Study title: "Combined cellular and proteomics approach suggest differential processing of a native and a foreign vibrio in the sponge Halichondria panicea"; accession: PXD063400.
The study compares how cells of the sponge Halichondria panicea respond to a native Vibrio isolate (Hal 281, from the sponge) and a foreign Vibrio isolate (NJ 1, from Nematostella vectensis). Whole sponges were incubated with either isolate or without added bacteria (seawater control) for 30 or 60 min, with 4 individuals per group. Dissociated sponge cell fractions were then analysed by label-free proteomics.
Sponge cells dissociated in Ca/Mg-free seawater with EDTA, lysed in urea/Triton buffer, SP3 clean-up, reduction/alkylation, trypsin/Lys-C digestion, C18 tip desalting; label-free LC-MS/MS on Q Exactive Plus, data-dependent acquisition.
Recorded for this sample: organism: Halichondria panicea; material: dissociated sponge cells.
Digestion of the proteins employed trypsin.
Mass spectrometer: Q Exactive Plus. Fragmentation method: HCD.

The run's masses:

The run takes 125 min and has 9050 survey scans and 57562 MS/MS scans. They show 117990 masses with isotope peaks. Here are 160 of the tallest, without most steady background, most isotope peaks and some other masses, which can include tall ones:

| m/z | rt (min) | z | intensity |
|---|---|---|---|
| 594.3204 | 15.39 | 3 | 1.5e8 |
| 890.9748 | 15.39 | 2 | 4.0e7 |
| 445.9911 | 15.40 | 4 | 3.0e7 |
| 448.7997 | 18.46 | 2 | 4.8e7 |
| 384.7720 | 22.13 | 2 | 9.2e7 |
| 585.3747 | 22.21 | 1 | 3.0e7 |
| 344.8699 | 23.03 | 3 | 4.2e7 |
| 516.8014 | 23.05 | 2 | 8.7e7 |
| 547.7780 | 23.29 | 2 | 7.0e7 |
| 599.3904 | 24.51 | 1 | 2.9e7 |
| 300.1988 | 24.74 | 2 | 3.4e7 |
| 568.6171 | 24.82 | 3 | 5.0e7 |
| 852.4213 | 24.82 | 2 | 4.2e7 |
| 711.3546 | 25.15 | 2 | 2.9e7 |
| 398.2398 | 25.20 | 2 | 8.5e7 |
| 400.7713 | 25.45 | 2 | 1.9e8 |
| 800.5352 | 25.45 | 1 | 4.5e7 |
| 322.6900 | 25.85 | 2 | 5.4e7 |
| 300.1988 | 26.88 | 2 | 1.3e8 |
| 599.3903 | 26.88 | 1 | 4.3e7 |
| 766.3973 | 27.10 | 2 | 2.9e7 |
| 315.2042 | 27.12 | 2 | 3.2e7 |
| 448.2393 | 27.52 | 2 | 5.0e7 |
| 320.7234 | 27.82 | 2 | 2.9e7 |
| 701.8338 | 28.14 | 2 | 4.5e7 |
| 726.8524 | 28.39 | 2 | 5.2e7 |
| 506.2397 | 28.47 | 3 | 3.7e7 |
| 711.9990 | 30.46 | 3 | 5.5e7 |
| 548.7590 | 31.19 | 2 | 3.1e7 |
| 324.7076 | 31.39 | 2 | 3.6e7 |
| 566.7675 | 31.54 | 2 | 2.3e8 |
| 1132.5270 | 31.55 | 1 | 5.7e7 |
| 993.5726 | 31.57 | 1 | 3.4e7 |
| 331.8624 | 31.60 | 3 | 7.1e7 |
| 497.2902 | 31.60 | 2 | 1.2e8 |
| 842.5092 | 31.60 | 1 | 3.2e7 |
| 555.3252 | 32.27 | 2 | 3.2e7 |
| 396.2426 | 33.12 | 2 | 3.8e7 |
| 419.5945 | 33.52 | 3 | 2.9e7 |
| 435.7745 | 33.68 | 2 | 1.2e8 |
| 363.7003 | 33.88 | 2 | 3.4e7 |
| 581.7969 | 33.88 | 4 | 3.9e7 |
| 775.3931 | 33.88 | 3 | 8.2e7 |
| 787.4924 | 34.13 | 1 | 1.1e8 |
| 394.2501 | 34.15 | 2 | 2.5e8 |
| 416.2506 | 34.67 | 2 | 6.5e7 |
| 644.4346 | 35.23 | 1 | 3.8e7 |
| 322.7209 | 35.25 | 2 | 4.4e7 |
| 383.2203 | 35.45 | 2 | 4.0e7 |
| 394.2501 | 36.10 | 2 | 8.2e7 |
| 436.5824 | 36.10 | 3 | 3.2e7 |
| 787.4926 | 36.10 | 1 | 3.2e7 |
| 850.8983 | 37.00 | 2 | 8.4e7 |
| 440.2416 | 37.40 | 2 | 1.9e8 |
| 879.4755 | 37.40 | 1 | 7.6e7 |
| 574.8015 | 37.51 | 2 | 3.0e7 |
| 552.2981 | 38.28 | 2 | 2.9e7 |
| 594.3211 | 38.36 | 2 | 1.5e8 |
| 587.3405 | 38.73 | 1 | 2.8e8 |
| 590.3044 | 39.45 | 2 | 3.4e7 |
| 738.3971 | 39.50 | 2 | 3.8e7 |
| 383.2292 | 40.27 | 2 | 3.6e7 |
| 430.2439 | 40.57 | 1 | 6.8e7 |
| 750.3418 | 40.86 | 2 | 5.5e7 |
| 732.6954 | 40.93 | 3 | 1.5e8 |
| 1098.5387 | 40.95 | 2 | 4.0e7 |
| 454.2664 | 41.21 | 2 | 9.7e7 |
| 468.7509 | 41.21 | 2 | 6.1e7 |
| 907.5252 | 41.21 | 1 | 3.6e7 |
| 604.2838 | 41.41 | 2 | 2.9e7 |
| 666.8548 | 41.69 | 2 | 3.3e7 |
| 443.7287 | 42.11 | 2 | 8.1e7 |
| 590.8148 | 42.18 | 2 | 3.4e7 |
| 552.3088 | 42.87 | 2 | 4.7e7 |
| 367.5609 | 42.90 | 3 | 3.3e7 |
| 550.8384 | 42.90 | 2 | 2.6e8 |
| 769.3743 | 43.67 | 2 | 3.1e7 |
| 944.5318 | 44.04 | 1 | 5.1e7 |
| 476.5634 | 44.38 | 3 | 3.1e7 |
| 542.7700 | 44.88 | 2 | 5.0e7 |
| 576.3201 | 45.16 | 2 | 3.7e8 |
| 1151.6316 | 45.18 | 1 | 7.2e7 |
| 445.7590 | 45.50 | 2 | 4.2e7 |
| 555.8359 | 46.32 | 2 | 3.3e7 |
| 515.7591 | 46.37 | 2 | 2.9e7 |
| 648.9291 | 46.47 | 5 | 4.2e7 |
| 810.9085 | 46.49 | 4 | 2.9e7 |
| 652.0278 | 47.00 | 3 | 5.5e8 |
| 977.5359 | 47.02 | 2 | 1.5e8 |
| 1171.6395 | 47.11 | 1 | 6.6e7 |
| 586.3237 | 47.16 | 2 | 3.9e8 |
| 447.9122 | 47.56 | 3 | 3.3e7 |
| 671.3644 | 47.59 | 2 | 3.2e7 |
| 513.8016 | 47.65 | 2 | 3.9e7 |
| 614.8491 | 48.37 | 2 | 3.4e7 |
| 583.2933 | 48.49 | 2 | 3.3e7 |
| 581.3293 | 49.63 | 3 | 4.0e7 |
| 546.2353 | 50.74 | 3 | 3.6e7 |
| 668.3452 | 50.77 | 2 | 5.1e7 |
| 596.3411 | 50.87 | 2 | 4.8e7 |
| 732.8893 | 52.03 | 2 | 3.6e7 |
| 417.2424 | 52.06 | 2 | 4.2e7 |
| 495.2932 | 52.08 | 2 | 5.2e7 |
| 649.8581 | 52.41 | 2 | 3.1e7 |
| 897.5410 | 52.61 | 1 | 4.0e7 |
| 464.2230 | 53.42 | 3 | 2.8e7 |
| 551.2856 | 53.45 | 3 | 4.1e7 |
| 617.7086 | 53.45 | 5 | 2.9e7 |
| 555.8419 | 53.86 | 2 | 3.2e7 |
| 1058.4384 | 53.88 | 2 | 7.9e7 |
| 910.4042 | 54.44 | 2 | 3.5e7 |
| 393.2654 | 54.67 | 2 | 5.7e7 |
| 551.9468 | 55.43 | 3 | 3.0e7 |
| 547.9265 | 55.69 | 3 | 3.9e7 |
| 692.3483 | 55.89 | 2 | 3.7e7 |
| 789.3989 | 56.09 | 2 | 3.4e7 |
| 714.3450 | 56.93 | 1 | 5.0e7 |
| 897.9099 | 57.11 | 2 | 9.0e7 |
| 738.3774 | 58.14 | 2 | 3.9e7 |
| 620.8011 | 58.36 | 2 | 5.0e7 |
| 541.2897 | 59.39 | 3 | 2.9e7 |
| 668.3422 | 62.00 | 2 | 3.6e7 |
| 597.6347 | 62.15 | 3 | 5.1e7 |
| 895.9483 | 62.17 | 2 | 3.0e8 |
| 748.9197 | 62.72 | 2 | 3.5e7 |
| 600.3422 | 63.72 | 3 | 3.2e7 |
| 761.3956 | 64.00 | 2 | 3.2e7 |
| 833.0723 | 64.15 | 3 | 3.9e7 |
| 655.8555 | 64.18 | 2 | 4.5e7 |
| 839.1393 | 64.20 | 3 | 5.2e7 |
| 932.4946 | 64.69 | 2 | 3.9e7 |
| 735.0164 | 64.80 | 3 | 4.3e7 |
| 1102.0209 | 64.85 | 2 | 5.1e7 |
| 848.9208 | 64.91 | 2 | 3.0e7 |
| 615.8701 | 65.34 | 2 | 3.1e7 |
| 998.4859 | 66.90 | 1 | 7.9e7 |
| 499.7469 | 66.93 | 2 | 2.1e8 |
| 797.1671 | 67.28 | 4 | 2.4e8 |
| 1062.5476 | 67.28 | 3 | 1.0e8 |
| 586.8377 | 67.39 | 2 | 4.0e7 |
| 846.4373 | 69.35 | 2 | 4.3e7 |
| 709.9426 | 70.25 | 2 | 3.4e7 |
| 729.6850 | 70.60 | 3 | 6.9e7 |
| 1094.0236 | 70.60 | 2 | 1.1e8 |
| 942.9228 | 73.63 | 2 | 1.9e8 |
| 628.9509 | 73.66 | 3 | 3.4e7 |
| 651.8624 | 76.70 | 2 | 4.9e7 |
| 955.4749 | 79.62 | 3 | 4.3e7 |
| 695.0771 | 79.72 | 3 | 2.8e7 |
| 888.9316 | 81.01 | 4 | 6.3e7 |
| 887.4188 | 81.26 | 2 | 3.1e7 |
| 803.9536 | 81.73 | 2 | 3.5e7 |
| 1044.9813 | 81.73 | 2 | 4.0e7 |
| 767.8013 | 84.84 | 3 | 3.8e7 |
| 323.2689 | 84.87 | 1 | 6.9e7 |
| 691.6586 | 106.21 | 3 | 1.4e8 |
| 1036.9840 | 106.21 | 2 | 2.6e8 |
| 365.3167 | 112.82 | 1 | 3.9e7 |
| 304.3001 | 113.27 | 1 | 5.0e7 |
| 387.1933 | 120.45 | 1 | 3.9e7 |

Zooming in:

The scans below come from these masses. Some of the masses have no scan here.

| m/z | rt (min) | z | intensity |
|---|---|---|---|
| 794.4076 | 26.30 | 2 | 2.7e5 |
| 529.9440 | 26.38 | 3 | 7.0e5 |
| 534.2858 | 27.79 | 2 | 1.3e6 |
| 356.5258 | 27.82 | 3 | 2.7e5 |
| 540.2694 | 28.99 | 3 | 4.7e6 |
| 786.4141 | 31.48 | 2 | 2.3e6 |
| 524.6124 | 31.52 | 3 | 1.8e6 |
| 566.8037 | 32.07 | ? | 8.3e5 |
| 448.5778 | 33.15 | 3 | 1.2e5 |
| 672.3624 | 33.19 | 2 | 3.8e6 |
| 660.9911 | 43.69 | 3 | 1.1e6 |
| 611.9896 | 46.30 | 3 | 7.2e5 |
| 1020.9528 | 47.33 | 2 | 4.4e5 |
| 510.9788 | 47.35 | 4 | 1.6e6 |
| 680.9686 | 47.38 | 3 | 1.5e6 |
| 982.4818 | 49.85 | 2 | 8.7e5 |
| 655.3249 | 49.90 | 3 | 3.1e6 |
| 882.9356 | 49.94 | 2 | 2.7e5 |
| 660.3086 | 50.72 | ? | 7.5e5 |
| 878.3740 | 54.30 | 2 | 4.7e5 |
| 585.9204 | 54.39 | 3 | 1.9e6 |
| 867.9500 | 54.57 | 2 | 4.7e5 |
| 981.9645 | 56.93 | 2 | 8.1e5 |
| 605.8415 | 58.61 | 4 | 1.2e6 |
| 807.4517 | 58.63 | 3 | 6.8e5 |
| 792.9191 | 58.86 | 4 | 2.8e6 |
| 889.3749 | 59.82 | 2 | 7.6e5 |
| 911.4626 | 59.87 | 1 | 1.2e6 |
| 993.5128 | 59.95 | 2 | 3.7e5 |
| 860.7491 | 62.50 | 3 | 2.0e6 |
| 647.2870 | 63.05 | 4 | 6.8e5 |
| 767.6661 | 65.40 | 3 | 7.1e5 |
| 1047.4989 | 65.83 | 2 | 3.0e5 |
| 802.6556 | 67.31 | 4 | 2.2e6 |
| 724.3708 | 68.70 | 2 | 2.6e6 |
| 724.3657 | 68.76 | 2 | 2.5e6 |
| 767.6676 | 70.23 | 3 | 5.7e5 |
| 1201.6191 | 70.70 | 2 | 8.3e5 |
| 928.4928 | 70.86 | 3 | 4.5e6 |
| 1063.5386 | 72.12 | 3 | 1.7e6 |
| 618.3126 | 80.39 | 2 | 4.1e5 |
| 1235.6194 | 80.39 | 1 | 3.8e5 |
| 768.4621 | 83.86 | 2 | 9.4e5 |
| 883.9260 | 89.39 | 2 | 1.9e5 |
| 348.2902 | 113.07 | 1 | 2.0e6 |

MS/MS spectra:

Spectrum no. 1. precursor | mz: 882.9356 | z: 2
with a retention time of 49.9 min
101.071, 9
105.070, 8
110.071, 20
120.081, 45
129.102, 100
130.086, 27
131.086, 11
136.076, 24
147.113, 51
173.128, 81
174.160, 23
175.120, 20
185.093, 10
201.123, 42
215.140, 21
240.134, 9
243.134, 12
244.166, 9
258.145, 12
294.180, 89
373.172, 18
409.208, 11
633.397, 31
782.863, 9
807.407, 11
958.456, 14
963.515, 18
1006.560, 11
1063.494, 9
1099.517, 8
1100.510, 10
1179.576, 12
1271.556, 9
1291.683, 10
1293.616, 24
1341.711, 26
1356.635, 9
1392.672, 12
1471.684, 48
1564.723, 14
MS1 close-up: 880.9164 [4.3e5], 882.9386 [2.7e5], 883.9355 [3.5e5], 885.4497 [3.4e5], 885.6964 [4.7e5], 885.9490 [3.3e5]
Possible sequences: {"TVGDVNTDRPGMLDFK": "99%"}
Peak annotations: imm F 120.08; y1-H2O 129.10; y1-NH3 130.09; y1 147.11; a2 173.13; b2 201.12; b3-H2O 240.13; b3 258.15; y2 294.18; b4 373.17; y3 409.21; y14^2 782.86; y7 807.41; b9 958.46; y8 963.52; y10 1179.58; y11 1293.62; b13 1356.64; y12 1392.67; b14 1471.68; y14 1564.72

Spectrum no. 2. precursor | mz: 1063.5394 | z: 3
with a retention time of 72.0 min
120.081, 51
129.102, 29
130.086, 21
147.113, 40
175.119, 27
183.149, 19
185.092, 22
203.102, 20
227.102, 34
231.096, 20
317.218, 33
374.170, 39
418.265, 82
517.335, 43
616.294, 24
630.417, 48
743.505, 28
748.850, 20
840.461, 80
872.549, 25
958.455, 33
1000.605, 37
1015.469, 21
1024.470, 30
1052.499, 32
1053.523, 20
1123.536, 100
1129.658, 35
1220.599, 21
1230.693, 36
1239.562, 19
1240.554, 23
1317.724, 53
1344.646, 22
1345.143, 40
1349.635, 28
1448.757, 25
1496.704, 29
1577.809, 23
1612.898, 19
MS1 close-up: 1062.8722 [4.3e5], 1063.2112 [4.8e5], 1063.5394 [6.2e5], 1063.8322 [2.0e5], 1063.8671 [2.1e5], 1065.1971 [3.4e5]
Possible sequences: {"KQFAPIHAEAPEFMEM[Oxidation]SVEQEILVTGIK": "50%", "KQFAPIHAEAPEFM[Oxidation]EMSVEQEILVTGIK": "40%"}
These differ only in where the modification sits.
Peak annotations (best match): b2-H2O^2 120.08; y1-H2O 129.10; y1-NH3 130.09; y1 147.11; y3 317.22; internal PEF 374.17; y4 418.27; y5 517.34; y6 630.42; y7 743.51; y8 872.55; y9 1000.61; y10 1129.66; b13-H2O 1448.76

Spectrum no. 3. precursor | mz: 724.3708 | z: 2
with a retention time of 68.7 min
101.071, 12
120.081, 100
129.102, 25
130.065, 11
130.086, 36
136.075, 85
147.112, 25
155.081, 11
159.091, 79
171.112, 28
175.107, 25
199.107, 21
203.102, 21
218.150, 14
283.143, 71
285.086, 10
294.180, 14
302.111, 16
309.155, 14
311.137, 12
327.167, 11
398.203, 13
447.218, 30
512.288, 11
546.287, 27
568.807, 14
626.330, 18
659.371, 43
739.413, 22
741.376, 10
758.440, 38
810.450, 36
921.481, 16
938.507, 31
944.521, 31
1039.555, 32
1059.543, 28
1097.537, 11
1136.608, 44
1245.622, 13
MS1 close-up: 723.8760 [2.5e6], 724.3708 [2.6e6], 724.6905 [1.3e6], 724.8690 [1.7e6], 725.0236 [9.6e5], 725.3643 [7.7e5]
Possible sequences: {"TTWDWVLVNDAK": "99%"}
Peak annotations: y1-H2O 129.10; y1-NH3 130.09; y1 147.11; imm W 159.09; a2 175.11; b2 203.10; y2 218.15; y4 447.22; y5 546.29; y6 659.37; y7 758.44; y8 944.52; y9 1059.54; b9-H2O 1097.54; y10 1245.62

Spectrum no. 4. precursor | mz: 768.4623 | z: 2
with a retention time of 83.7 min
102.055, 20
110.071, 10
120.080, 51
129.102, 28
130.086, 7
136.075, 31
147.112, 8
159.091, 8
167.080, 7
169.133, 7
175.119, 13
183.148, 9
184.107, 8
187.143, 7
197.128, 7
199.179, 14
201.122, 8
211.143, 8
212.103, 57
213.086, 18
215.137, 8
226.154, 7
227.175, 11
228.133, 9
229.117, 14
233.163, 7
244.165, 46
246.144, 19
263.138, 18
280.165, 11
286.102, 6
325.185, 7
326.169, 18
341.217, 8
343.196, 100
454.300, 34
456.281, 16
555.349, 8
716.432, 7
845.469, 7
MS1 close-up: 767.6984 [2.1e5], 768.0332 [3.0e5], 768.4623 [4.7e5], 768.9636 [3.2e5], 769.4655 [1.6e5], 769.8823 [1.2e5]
Possible sequences: {"LLAGVTIAQGGVLPNI": "90%"}
Peak annotations: a2 199.18; b2 227.18; y2-H2O 228.13; y2-NH3 229.12; y2 246.14; y3-H2O 325.19; y3-NH3 326.17; internal LAGV 341.22; y3 343.20; b5 454.30; y4 456.28; b6 555.35

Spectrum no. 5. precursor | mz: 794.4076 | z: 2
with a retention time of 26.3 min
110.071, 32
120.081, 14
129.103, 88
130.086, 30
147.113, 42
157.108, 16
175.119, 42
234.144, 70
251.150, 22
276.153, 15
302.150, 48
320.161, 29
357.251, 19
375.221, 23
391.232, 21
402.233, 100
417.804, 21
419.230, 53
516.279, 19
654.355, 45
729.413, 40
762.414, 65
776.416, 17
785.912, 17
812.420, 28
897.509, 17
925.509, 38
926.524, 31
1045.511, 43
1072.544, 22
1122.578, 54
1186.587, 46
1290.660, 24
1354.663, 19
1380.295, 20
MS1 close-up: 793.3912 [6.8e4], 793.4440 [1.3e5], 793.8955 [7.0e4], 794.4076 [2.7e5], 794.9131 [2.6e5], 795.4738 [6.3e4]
Possible sequences: {"RPISAESAIM[Oxidation]NPASK": "99%"}
Peak annotations: y1-H2O 129.10; y1-NH3 130.09; y1 147.11; y2 234.14; y4 402.23; y5 516.28; b6 654.36; precursor-CH4SO^2 762.41; b8 812.42; a9 897.51; b9 925.51; b10 1072.54; b11 1186.59; b13 1354.66

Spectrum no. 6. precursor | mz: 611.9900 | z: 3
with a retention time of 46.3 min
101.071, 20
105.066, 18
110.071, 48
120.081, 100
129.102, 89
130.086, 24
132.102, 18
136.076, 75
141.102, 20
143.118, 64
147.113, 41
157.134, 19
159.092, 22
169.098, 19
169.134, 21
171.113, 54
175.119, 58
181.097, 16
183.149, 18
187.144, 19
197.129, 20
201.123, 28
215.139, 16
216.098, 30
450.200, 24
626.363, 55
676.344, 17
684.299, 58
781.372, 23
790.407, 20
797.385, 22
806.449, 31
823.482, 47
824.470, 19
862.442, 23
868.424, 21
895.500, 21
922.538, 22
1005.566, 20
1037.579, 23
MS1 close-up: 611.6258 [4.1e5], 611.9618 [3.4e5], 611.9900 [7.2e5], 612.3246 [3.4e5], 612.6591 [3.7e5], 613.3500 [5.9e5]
Possible sequences: {"RIINEPTAAAIAYGMDK": "99%"}
Peak annotations: y1-H2O 129.10; y1-NH3 130.09; imm Y 136.08; y1 147.11; y4 450.20; b5 626.36; y6 684.30; y7 797.39; b7-H2O 806.45; b7 824.47; y8 868.42; b8 895.50; b10 1037.58

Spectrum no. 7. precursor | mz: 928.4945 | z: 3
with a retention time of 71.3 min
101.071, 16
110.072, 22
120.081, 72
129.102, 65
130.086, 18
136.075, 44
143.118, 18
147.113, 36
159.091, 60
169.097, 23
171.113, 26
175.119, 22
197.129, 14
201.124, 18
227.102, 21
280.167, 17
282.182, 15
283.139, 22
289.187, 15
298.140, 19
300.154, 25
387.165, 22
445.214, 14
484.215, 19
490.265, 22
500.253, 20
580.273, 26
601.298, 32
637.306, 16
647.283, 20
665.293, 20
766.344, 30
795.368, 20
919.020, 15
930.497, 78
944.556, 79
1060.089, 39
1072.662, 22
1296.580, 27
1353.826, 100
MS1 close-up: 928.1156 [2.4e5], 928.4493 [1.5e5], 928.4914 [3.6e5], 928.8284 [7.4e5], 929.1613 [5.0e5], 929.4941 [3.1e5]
Possible sequences: unassigned

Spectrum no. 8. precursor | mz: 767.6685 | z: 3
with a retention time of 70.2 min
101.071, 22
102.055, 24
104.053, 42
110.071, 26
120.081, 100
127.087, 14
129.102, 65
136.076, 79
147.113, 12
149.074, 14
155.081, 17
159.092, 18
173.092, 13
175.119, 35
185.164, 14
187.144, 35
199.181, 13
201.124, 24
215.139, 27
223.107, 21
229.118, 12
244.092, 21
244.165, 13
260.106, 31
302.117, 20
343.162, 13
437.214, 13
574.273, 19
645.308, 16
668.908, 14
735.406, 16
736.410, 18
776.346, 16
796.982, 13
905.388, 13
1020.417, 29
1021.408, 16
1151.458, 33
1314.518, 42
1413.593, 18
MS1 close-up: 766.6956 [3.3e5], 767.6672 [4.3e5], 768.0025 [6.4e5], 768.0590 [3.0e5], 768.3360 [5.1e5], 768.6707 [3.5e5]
Possible sequences: {"GPM[Oxidation]LMQDVVYMDEMAHFDR": "80%", "GPMLM[Oxidation]QDVVYMDEMAHFDR": "15%"}
These differ only in where the modification sits.
Peak annotations (best match): imm Q 101.07; imm E 102.06; imm M 104.05; imm H 110.07; imm F 120.08; a2 127.09; imm Y 136.08; b2 155.08; y1 175.12; internal QD 244.09; internal MQ 260.11; b3 302.12; internal QDV 343.16; y3 437.21; y4 574.27; y5 645.31; y6 776.35; y7 905.39; y8 1020.42; y9 1151.46; y10 1314.52; y11 1413.59

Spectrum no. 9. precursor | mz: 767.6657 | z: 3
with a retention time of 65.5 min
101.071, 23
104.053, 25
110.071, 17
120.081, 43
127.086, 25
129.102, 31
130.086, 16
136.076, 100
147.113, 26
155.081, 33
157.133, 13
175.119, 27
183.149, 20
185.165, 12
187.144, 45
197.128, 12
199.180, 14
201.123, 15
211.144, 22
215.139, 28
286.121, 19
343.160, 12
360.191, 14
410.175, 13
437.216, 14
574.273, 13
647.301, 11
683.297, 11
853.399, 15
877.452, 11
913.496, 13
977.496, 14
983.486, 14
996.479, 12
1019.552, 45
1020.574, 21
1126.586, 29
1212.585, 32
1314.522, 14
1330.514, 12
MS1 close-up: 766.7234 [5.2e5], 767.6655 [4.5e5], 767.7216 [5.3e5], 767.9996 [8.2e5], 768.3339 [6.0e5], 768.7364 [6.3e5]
Possible sequences: {"GPMLMQDVVYM[Oxidation]DEMAHFDR": "35%", "GPMLMQDVVYMDEM[Oxidation]AHFDR": "30%", "GPMLM[Oxidation]QDVVYMDEMAHFDR": "20%"}
These differ only in where the modification sits.
Peak annotations (best match): imm Q 101.07; imm M 104.05; imm H 110.07; imm F 120.08; a2 127.09; imm Y 136.08; b2 155.08; y1 175.12; b3 286.12; internal QDV 343.16; internal VYM[Oxidation] 410.18; y3 437.22; y4 574.27; y10 1330.51

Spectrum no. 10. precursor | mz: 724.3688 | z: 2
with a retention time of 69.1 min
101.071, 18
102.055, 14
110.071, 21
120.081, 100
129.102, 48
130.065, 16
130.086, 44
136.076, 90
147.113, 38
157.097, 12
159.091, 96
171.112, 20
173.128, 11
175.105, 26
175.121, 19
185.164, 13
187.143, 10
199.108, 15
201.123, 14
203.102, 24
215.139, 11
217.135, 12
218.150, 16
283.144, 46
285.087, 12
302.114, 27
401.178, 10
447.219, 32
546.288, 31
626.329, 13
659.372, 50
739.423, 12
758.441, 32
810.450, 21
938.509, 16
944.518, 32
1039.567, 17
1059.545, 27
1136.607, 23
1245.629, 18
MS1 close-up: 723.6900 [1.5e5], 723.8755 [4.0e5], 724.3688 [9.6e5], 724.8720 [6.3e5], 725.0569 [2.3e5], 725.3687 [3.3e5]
Same precursor as scan 3 and at about the same time. Shared peaks include scan 3's y2, y4, y5, y6, y7, y8, y9 and y10.
Possible sequences: {"TTWDWVLVNDAK": "99%"}
Peak annotations: y1-H2O 129.10; y1-NH3 130.09; y1 147.11; imm W 159.09; a2 175.11; y2-NH3 201.12; b2 203.10; y2 218.15; internal WD 302.11; y4 447.22; y5 546.29; y6 659.37; y7 758.44; y8 944.52; y9 1059.55; y10 1245.63

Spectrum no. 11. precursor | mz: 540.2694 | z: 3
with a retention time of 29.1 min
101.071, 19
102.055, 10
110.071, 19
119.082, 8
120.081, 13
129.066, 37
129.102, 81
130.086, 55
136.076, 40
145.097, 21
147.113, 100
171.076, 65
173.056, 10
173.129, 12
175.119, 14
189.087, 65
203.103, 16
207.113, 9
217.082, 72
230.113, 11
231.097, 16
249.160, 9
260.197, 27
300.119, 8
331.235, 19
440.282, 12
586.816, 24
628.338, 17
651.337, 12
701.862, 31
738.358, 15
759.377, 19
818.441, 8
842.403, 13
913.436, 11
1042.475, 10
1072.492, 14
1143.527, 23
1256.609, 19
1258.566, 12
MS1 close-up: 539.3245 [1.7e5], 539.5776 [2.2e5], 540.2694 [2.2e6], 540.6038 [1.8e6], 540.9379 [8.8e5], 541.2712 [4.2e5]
Possible sequences: {"TSEDVAAEAPTTEAVK": "60%"}
Peak annotations: imm E 102.06; y1-H2O 129.10; y1-NH3 130.09; y1 147.11; b2-H2O 171.08; b2 189.09; b3-H2O 300.12; y13^2 651.34; y15^2 759.38; b11 1072.49

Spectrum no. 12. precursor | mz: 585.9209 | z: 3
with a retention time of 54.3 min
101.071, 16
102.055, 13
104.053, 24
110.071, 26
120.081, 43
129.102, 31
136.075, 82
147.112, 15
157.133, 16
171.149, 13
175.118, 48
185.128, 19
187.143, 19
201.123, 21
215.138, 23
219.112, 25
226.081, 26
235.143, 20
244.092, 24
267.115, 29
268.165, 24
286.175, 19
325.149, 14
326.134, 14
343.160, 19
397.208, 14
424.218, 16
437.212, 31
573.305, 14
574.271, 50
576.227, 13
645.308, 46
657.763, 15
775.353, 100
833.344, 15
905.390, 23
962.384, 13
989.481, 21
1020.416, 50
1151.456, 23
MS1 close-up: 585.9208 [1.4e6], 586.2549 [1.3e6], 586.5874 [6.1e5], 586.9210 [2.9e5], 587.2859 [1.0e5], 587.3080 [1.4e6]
Possible sequences: {"QDVVYMDEMAHFDR": "99%"}
Peak annotations: a1 101.07; imm E 102.06; imm M 104.05; imm H 110.07; imm F 120.08; imm Y 136.08; y1 175.12; y3^2 219.11; b2-H2O 226.08; b2 244.09; b3-H2O 325.15; b3-NH3 326.13; b3 343.16; b4-H2O 424.22; y3 437.21; y4 574.27; y9^2 576.23; y5 645.31; y10^2 657.76; b7-H2O 833.34; y7 905.39; b8-H2O 962.38; y8 1020.42; y9 1151.46

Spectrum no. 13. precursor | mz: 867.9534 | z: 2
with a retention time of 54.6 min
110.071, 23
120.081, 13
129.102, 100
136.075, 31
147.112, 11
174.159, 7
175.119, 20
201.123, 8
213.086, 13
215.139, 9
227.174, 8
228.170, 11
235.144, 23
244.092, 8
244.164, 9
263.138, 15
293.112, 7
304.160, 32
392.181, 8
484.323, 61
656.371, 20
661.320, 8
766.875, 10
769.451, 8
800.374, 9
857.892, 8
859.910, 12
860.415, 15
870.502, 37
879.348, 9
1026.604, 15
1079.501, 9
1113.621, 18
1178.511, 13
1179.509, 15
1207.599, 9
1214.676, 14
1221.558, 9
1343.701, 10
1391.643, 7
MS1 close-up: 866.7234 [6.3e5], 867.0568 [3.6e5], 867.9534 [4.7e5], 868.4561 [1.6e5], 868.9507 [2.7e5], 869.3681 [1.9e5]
Possible sequences: {"VYEETSGVTIGDPVLR": "99%"}
Peak annotations: imm Y 136.08; y1 175.12; internal VT 201.12; internal DP 213.09; internal TI 215.14; a2 235.14; b2 263.14; internal YE 293.11; b3 392.18; y4 484.32; y6 656.37; y7 769.45; y8 870.50; y10 1026.60; y11 1113.62; y12 1214.68; y13 1343.70

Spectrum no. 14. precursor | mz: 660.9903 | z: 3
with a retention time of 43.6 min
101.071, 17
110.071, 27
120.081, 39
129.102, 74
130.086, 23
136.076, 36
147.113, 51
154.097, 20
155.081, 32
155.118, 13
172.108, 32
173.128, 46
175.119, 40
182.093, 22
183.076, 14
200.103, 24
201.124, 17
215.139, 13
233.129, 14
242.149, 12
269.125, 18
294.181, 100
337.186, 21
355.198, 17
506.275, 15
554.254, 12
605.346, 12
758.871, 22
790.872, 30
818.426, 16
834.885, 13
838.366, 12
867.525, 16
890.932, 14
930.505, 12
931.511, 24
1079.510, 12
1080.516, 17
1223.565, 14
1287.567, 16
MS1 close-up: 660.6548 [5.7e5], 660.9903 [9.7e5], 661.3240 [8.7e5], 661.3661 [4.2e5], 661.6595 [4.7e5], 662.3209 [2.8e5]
Possible sequences: {"QATVGDVNTDRPGM[Oxidation]LDFK selected as M+1": "55%"}
Peak annotations: a1 101.07; imm F 120.08; y1-H2O 129.10; y1-NH3 130.09; y1 147.11; a2 172.11; b2-H2O 182.09; b2-NH3 183.08; b2 200.10; y2 294.18; b6-H2O 554.25; y14-CH4SO^2 758.87; y14^2 790.87; b16-H2O^2 834.89; y16^2 890.93

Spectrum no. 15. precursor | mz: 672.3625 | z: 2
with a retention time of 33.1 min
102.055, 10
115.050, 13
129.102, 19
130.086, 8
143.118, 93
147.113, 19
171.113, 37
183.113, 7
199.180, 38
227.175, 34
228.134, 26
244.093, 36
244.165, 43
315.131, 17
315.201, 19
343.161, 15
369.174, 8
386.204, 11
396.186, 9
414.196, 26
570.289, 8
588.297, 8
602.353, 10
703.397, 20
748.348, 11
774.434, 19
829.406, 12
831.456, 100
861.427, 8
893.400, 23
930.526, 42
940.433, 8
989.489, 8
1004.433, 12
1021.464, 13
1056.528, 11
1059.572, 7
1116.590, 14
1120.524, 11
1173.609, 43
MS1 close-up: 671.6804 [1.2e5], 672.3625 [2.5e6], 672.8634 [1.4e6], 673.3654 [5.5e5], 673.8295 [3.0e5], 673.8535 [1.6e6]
Possible sequences: {"AVGGEVGATSSLAPK": "99%"}
Peak annotations: imm E 102.06; internal GG 115.05; y1-H2O 129.10; y1-NH3 130.09; a2 143.12; y1 147.11; b2 171.11; b3 228.13; internal GGE 244.09; y2 244.17; y3 315.20; internal VGGE 343.16; a5 386.20; b5-H2O 396.19; b5 414.20; b7 570.29; y6 602.35; y7 703.40; y8 774.43; b10 829.41; y9 831.46; y10 930.53; y11 1059.57; y12 1116.59; y13 1173.61

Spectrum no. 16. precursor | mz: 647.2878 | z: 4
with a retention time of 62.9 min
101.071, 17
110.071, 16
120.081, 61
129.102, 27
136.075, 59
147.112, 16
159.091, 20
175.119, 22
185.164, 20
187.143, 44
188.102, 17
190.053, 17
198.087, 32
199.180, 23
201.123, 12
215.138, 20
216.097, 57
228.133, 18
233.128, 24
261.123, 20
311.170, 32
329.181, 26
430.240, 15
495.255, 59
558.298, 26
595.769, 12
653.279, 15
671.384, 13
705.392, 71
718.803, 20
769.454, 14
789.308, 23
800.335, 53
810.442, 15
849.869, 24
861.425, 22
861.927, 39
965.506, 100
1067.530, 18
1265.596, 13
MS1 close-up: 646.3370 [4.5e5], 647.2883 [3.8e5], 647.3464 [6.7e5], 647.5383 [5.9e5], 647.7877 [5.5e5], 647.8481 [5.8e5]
Possible sequences: {"GPM[Oxidation]LMQDVVYMDEMAHFDRER": "45%", "GPMLM[Oxidation]QDVVYMDEMAHFDRER": "45%"}
These differ only in where the modification sits.
Peak annotations (best match): imm Q 101.07; imm H 110.07; imm F 120.08; imm Y 136.08; y1 175.12; y9^2 595.77; y10^2 653.28; y11^2 718.80; y12^2 800.34; y13^2 849.87

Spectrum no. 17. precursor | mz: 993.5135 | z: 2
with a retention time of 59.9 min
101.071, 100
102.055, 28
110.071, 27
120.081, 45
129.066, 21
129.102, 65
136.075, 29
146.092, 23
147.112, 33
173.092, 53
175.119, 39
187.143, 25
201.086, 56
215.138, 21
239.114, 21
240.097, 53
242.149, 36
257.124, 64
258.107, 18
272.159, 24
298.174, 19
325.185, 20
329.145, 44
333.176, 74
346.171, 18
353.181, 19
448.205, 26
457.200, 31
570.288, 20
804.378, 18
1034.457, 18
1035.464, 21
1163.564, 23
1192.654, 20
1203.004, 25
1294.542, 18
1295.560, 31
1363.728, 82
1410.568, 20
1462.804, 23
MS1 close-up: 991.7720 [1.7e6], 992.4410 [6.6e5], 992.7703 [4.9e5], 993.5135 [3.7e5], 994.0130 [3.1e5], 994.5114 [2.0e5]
Possible sequences: {"MAATFVGNSTAIQELFKR selected as M+2": "60%"}
Peak annotations: imm Q 101.07; imm E 102.06; imm F 120.08; y1 175.12; b11-NH3 1034.46; b11-NH3 13C 1035.46; y10 1192.65; y12 1363.73; y13 1462.80

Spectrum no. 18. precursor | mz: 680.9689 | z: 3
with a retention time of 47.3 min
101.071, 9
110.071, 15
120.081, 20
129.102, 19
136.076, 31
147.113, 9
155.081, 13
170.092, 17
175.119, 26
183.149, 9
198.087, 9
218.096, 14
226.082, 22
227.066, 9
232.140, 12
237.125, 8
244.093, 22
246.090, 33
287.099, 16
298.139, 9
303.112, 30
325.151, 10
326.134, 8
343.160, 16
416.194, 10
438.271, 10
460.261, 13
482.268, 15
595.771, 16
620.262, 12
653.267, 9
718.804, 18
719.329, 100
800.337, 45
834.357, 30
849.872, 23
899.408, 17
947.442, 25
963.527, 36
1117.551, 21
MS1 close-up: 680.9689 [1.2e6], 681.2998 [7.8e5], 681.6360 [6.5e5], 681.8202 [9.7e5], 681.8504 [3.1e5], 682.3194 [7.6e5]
Compared with scan 12, this peptide measures about 285.14 Da heavier. The peaks in common include that scan's b2, b3 and y1. Moved by the same mass, divided by the ion's charge: scan 12's y9^2 to 718.80 (y11^2 here), y10^2 to 800.34 (y12^2 here).
Possible sequences: {"QDVVYMDEMAHFDRER": "90%"}
Peak annotations: a1 101.07; imm H 110.07; imm F 120.08; imm Y 136.08; y1 175.12; b2-H2O 226.08; b2-NH3 227.07; b2 244.09; b3-H2O 325.15; b3-NH3 326.13; b3 343.16; y3 460.26; y9^2 595.77; y11^2 718.80; y12^2 800.34; y13^2 849.87; y14^2 899.41

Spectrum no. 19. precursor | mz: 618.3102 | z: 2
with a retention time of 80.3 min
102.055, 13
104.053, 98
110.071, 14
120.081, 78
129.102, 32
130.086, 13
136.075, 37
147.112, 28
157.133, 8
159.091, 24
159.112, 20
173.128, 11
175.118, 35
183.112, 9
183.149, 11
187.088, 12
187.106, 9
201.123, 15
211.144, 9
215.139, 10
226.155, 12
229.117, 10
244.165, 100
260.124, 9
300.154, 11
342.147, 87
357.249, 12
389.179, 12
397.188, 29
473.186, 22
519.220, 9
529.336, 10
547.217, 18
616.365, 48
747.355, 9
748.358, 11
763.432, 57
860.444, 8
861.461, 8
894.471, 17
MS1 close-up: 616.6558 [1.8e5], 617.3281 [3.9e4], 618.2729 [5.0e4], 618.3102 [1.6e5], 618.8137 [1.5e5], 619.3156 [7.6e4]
Possible sequences: {"[Gln->pyro-Glu]-QVMMFSATLPK": "99%"}
Peak annotations: imm M 104.05; imm F 120.08; y1-H2O 129.10; y1-NH3 130.09; y1 147.11; a2 183.11; internal LP-CO 183.15; internal LP 211.14; internal TL 215.14; y2-H2O 226.16; y2 244.17; internal SAT 260.12; b3 342.15; y3 357.25; b4 473.19; y5 529.34; y6 616.37; y7 763.43; y8 894.47

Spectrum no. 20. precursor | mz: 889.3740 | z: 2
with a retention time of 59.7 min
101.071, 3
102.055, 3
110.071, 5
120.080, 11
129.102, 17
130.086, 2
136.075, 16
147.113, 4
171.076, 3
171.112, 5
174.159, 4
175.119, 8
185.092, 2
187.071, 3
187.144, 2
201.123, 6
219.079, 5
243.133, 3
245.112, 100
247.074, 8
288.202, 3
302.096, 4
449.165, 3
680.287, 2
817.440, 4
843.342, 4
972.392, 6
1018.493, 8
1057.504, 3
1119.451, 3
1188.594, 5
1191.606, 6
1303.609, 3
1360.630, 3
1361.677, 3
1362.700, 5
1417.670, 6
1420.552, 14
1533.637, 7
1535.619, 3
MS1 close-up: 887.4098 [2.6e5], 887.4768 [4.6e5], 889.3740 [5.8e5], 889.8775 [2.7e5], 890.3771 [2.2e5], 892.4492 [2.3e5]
Possible sequences: {"KDDGTYYEFGEDIPE": "90%"}
Peak annotations: imm E 102.06; imm F 120.08; imm Y 136.08; internal GE 187.07; y2 245.11; internal GED 302.10; internal FGED 449.17; b6 680.29; b7 843.34; b8 972.39; b9 1119.45; b12 1420.55; b13 1533.64

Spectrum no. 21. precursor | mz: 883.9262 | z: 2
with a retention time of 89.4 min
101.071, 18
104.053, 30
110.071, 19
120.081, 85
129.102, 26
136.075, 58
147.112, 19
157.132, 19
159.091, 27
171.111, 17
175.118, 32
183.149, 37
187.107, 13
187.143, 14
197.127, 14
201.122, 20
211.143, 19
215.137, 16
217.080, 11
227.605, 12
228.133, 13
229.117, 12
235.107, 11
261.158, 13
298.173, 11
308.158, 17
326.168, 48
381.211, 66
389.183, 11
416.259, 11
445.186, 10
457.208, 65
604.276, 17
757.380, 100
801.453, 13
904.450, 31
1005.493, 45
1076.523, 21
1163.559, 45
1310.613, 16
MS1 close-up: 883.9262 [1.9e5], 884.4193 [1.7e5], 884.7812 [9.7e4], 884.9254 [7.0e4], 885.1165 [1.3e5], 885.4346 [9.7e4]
Possible sequences: {"[Gln->pyro-Glu]-QTLMFSATFPEEVQR": "99%"}
Peak annotations: imm Q 101.07; imm M 104.05; imm F 120.08; y1 175.12; internal TL-CO 187.14; internal TL-H2O 197.13; internal EV-CO 201.12; internal TL 215.14; internal VQ 228.13; internal EV 229.12; internal FS 235.11; a3 298.17; b3-H2O 308.16; b3 326.17; b4 457.21; b5 604.28; y6 757.38; y7 904.45; y8 1005.49; y9 1076.52; y10 1163.56

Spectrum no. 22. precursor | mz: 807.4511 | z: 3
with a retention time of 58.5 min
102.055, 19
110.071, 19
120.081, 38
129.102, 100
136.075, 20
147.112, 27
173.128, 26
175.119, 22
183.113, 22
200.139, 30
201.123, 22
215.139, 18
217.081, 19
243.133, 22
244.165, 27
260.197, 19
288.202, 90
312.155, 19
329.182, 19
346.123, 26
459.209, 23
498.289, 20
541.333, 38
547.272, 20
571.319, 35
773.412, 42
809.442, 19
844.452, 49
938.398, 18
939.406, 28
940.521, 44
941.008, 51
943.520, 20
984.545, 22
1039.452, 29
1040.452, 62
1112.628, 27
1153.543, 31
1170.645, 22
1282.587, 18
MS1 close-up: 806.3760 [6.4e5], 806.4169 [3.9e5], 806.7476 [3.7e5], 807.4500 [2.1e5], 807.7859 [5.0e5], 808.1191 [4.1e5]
Possible sequences: {"AKELVPGDLVEVSVGDKIPADLR": "90%"}
Peak annotations: imm E 102.06; y1 175.12; b2-NH3 183.11; b2 200.14; y2 288.20; b3-NH3 312.16; b3 329.18; b5 541.33; y5 571.32; y9 984.55; y11 1170.65

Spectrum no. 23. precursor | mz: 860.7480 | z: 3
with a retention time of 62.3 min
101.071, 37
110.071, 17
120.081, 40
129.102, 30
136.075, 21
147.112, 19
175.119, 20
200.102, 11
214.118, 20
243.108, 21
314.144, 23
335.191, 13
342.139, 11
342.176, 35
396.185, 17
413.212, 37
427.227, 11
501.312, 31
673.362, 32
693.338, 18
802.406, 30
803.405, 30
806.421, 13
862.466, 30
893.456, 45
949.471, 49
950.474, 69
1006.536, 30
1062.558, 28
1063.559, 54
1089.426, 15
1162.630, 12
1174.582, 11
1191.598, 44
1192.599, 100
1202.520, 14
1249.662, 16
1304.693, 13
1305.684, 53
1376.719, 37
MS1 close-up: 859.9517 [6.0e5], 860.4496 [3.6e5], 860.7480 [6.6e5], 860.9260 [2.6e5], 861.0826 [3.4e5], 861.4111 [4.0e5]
Possible sequences: {"EGNDLYHEMIESGVISLKDDTSK": "90%"}
Peak annotations: imm H 110.07; y1-H2O 129.10; imm Y 136.08; y1 147.11; y3 335.19; y6 693.34; y15-NH3^2 803.41; y7 806.42; y8 893.46; y9 1006.54; b9 1089.43; y11 1162.63; b10 1202.52; y12 1249.66

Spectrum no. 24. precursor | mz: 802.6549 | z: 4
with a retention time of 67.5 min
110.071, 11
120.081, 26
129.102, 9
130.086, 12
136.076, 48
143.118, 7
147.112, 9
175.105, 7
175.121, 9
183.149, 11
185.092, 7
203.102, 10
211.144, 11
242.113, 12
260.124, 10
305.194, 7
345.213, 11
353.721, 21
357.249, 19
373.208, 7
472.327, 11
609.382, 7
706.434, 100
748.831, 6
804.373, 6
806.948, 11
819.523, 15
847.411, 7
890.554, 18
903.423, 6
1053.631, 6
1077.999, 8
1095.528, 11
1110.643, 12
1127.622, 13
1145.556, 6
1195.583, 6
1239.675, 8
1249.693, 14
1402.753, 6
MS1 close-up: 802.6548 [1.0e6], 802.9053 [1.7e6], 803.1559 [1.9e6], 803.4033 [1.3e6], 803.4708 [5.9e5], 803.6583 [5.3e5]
Possible sequences: {"TTGIVM[Oxidation]DSGDGVSHTVPIYEGYALPHAILR plus a sodium ion in place of a proton (+21.982 Da), site not determined": "90%"}
Peak annotations: imm H 110.07; imm Y 136.08; a2 175.11; y1 175.12; internal PI-CO 183.15; b2-H2O 185.09; b2 203.10; internal PI 211.14; b3-H2O 242.11; b3 260.12; y5^2 305.19; y6-NH3^2 345.21; y6^2 353.72; b4 373.21; y4 472.33; y5 609.38; y6 706.43; b15^2 748.83; y14^2 806.95; y7 819.52; y8 890.55; b18^2 903.42; y9 1053.63; b21^2 1078.00; y10 1110.64; y11 1239.68; y12 1402.75

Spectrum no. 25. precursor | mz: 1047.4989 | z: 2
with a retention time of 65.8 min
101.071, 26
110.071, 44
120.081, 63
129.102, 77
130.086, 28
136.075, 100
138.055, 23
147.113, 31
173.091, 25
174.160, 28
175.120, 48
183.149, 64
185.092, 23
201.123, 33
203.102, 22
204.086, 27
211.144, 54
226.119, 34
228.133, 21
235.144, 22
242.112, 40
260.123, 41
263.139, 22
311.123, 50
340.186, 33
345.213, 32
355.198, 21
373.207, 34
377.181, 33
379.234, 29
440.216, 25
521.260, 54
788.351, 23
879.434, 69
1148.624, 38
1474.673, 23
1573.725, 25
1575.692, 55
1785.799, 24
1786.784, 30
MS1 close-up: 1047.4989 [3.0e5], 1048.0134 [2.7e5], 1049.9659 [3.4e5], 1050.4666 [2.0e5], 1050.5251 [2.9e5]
Compared with scan 24, this peptide measures about 1113.61 Da lighter. The peaks in common include that scan's b2, b3 and b4.
Possible sequences: {"TTGIVM[Oxidation]DSGDGVSHTVPIYE": "90%"}
Peak annotations: imm H 110.07; imm Y 136.08; b2-H2O 185.09; b2 203.10; b3-H2O 242.11; b3 260.12; y2 311.12; a4 345.21; b4-H2O 355.20; b4 373.21; y4 521.26; b16 1573.73

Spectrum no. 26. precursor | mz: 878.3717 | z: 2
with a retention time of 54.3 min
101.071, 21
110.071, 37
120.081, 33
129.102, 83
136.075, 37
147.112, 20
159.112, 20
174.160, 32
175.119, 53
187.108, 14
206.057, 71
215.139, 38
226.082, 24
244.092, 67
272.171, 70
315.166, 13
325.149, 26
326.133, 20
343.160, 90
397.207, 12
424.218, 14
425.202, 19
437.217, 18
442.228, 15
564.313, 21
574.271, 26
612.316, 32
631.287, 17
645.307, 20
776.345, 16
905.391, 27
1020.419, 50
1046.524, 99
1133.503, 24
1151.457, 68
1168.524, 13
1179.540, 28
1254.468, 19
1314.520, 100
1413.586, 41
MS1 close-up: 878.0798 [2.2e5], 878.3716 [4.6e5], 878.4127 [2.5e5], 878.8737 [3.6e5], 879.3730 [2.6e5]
Same neutral mass as scan 12, at another charge and at about the same time. The peaks in common include that scan's b3, y1, y3, y4, y5, y7, y8 and y9.
Possible sequences: {"QDVVYMDEMAHFDR": "99%"}
Peak annotations: a1 101.07; imm H 110.07; imm F 120.08; imm Y 136.08; y1 175.12; b2-H2O 226.08; b2 244.09; a3 315.17; b3-H2O 325.15; b3-NH3 326.13; b3 343.16; b4-H2O 424.22; b4-NH3 425.20; y3 437.22; b4 442.23; y4 574.27; y5 645.31; y6 776.35; y7 905.39; y8 1020.42; y9 1151.46; y10 1314.52; y11 1413.59

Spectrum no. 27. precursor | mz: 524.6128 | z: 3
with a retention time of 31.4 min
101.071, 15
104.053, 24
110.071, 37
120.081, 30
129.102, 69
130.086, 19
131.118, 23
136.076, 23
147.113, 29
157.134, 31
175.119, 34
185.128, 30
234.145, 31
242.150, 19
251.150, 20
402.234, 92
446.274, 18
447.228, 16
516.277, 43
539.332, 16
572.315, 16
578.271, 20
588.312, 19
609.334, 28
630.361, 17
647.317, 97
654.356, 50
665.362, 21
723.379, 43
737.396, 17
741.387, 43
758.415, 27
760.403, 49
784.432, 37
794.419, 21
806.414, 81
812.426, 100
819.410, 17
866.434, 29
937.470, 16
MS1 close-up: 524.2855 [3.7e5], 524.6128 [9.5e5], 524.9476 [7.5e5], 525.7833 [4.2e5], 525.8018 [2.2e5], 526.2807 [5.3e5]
Compared with scan 5, this peptide measures about 15.98 Da lighter. Shared peaks include that scan's b6, b8, y1, y2, y4 and y5.
Possible sequences: {"RPISAESAIMNPASK": "99%"}
Peak annotations: imm M 104.05; y1-H2O 129.10; y1-NH3 130.09; y1 147.11; internal AI-CO 157.13; b3-H2O^2 175.12; internal AI 185.13; y2 234.15; y4 402.23; y5 516.28; y6 647.32; b6 654.36; b7-H2O 723.38; b7 741.39; y7 760.40; a8 784.43; b8-H2O 794.42; b8 812.43

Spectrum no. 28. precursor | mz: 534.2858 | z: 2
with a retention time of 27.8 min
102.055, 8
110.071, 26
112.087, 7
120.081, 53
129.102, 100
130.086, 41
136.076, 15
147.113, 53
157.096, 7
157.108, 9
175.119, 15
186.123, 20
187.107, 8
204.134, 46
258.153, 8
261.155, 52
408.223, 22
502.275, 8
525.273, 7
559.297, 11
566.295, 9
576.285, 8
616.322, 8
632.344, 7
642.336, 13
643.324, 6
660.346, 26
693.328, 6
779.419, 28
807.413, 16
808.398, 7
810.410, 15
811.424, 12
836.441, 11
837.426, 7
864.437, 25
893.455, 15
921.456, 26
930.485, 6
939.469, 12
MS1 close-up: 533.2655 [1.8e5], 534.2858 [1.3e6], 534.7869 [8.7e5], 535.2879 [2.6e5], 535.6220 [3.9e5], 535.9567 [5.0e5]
Possible sequences: {"RTPFGTFGGK": "99%"}
Peak annotations: imm R-NH3 112.09; imm F 120.08; y1-H2O 129.10; y1-NH3 130.09; y1 147.11; y2-H2O 186.12; y2-NH3 187.11; y2 204.13; b2 258.15; y3 261.16; y4 408.22; b4 502.28; b5 559.30; y6 566.30; b6-H2O 642.34; b6-NH3 643.32; b6 660.35; a7 779.42; b7 807.41; y8 810.41; a8 836.44; b8 864.44; y9-H2O 893.46; b9 921.46

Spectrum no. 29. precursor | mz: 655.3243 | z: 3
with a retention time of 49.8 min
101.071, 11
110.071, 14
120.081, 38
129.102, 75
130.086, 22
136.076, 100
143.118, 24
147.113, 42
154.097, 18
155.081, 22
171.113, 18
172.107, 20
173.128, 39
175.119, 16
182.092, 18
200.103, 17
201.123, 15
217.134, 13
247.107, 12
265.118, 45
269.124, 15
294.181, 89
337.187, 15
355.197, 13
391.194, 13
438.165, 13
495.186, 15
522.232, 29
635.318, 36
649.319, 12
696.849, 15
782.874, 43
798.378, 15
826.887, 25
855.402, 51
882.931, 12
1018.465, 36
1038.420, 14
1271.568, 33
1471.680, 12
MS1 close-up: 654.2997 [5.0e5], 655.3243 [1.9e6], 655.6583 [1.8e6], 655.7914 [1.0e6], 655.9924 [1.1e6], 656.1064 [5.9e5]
Relative to scan 1, the neutral mass is about 199.09 Da heavier. The peaks in common include scan 1's y1, y2 and y14^2.
Possible sequences: {"QATVGDVNTDRPGMLDFK": "90%"}
Peak annotations: a1 101.07; imm F 120.08; y1-H2O 129.10; y1-NH3 130.09; y1 147.11; a2 172.11; b2-H2O 182.09; b2 200.10; y2 294.18; y3-H2O 391.19; y5-H2O 635.32; precursor-H2O^3 649.32; y12^2 696.85; y14^2 782.87; b16-H2O^2 826.89; y16^2 882.93

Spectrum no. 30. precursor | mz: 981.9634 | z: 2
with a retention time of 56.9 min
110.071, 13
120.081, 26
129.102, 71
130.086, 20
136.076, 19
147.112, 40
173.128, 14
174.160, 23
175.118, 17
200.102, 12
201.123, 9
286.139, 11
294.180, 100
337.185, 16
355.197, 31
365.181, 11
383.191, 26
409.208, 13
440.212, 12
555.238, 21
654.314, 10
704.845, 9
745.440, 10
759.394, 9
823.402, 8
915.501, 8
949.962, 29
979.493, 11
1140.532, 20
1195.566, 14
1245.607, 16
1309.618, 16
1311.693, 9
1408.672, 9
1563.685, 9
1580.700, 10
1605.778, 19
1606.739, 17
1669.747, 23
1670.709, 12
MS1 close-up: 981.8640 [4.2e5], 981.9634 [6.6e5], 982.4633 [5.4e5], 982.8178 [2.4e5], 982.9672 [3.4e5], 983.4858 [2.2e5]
Against scan 1, this peptide measures about 198.06 Da heavier. The peaks in common include scan 1's y1, y2 and y3. Moved by the same mass: that scan's b14 to 1669.75 (b16 here).
Possible sequences: {"[Gln->pyro-Glu]-QATVGDVNTDRPGM[Oxidation]LDFK": "80%", "[Gln->pyro-Glu]-QATVGDVNTDRP[Oxidation]GMLDFK": "15%"}
These differ only in where the modification sits.
Peak annotations (best match): imm F 120.08; y1-H2O 129.10; y1-NH3 130.09; y1 147.11; internal TV-CO 173.13; internal TV 201.12; y2 294.18; a4 355.20; b4-H2O 365.18; b4 383.19; y3 409.21; b5 440.21; b6 555.24; b7 654.31; y12^2 704.85; y7 823.40; y8-CH4SO 915.50; precursor-CH4SO^2 949.96; y8 979.49; b11 1140.53; y10 1195.57; y11 1309.62; y12 1408.67; b16 1669.75

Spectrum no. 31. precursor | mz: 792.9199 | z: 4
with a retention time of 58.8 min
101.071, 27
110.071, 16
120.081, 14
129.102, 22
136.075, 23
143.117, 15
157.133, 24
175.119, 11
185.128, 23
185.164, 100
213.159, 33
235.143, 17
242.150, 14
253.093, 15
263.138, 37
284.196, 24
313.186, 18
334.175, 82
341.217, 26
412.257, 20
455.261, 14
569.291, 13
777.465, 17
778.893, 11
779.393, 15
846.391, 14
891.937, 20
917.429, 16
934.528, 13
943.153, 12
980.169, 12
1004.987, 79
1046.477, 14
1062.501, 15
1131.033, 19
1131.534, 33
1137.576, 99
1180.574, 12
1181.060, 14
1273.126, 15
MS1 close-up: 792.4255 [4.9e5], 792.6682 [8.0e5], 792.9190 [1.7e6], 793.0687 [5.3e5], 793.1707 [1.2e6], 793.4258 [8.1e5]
Possible sequences: none found

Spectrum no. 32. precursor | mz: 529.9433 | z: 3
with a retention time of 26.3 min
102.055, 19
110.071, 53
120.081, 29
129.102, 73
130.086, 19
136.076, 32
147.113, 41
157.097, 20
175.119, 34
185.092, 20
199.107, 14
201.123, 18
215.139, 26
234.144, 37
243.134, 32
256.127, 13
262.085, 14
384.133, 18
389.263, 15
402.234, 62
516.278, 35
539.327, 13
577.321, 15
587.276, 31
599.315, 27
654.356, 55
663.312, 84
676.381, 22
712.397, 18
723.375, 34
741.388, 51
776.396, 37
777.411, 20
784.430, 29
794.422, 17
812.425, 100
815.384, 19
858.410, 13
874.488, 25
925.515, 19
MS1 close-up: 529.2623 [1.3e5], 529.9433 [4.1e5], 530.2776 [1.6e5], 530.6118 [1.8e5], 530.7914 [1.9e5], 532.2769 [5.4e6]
Same neutral mass as scan 5, at another charge and at about the same time. Recurring here: that scan's b6, b8, b9, y1, y2, y4 and y5.
Possible sequences: {"RPISAESAIM[Oxidation]NPASK": "99%"}
Peak annotations: imm E 102.06; y1-H2O 129.10; y1-NH3 130.09; y1 147.11; b3-H2O^2 175.12; internal IS 201.12; y2 234.14; internal PAS 256.13; internal M[Oxidation]N 262.09; y4 402.23; y5 516.28; y6-CH4SO 599.32; b6 654.36; y6 663.31; y7-CH4SO 712.40; b7-H2O 723.38; b7 741.39; y7 776.40; a8 784.43; b8-H2O 794.42; b8 812.43; b9 925.52

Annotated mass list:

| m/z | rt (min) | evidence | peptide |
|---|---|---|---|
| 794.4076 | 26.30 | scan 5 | RPISAESAIM[Oxidation]NPASK |
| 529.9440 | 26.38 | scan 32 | RPISAESAIM[Oxidation]NPASK |
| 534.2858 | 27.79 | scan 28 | RTPFGTFGGK |
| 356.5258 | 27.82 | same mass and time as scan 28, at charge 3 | RTPFGTFGGK |
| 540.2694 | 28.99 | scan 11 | TSEDVAAEAPTTEAVK (uncertain) |
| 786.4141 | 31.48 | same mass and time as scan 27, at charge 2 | RPISAESAIMNPASK |
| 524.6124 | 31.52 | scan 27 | RPISAESAIMNPASK |
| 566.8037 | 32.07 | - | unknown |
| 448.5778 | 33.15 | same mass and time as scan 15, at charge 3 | AVGGEVGATSSLAPK |
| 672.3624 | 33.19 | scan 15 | AVGGEVGATSSLAPK |
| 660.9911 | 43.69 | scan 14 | QATVGDVNTDRPGM[Oxidation]LDFK selected as M+1 (uncertain) |
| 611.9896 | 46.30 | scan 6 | RIINEPTAAAIAYGMDK |
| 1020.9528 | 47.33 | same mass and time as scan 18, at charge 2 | QDVVYMDEMAHFDRER |
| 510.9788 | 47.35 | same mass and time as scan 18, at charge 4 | QDVVYMDEMAHFDRER |
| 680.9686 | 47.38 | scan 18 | QDVVYMDEMAHFDRER |
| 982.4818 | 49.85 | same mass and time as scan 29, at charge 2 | QATVGDVNTDRPGMLDFK |
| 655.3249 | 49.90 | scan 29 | QATVGDVNTDRPGMLDFK |
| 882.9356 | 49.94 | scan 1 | TVGDVNTDRPGMLDFK |
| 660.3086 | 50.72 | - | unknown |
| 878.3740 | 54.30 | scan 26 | QDVVYMDEMAHFDR |
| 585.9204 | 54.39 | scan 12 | QDVVYMDEMAHFDR |
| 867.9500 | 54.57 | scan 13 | VYEETSGVTIGDPVLR |
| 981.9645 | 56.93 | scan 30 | [Gln->pyro-Glu]-QATVGDVNTDRPGM[Oxidation]LDFK (site uncertain) |
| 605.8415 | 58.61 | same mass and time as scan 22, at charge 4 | AKELVPGDLVEVSVGDKIPADLR |
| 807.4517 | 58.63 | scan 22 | AKELVPGDLVEVSVGDKIPADLR |
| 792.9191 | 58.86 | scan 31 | unknown |
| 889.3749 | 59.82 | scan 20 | KDDGTYYEFGEDIPE |
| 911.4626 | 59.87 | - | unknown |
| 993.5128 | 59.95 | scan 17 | MAATFVGNSTAIQELFKR selected as M+2 (uncertain) |
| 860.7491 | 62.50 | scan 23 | EGNDLYHEMIESGVISLKDDTSK |
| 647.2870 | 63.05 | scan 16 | GPM[Oxidation]LMQDVVYMDEMAHFDRER (site uncertain) |
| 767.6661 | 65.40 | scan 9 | GPMLMQDVVYM[Oxidation]DEMAHFDR (only a guess) |
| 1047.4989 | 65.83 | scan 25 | TTGIVM[Oxidation]DSGDGVSHTVPIYE |
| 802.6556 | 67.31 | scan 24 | TTGIVM[Oxidation]DSGDGVSHTVPIYEGYALPHAILR and a sodium ion in place of a proton (+21.982 Da), position not fixed by the fragments |
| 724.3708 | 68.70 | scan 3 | TTWDWVLVNDAK |
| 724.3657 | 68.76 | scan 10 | TTWDWVLVNDAK |
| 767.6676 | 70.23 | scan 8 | GPM[Oxidation]LMQDVVYMDEMAHFDR (site uncertain) |
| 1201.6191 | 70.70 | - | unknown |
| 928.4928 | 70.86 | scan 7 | unknown |
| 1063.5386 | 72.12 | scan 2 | KQFAPIHAEAPEFMEM[Oxidation]SVEQEILVTGIK (site uncertain) |
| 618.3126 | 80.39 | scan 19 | [Gln->pyro-Glu]-QVMMFSATLPK |
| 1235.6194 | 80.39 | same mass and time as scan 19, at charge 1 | [Gln->pyro-Glu]-QVMMFSATLPK |
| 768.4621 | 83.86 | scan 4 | LLAGVTIAQGGVLPNI |
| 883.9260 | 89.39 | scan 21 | [Gln->pyro-Glu]-QTLMFSATFPEEVQR |
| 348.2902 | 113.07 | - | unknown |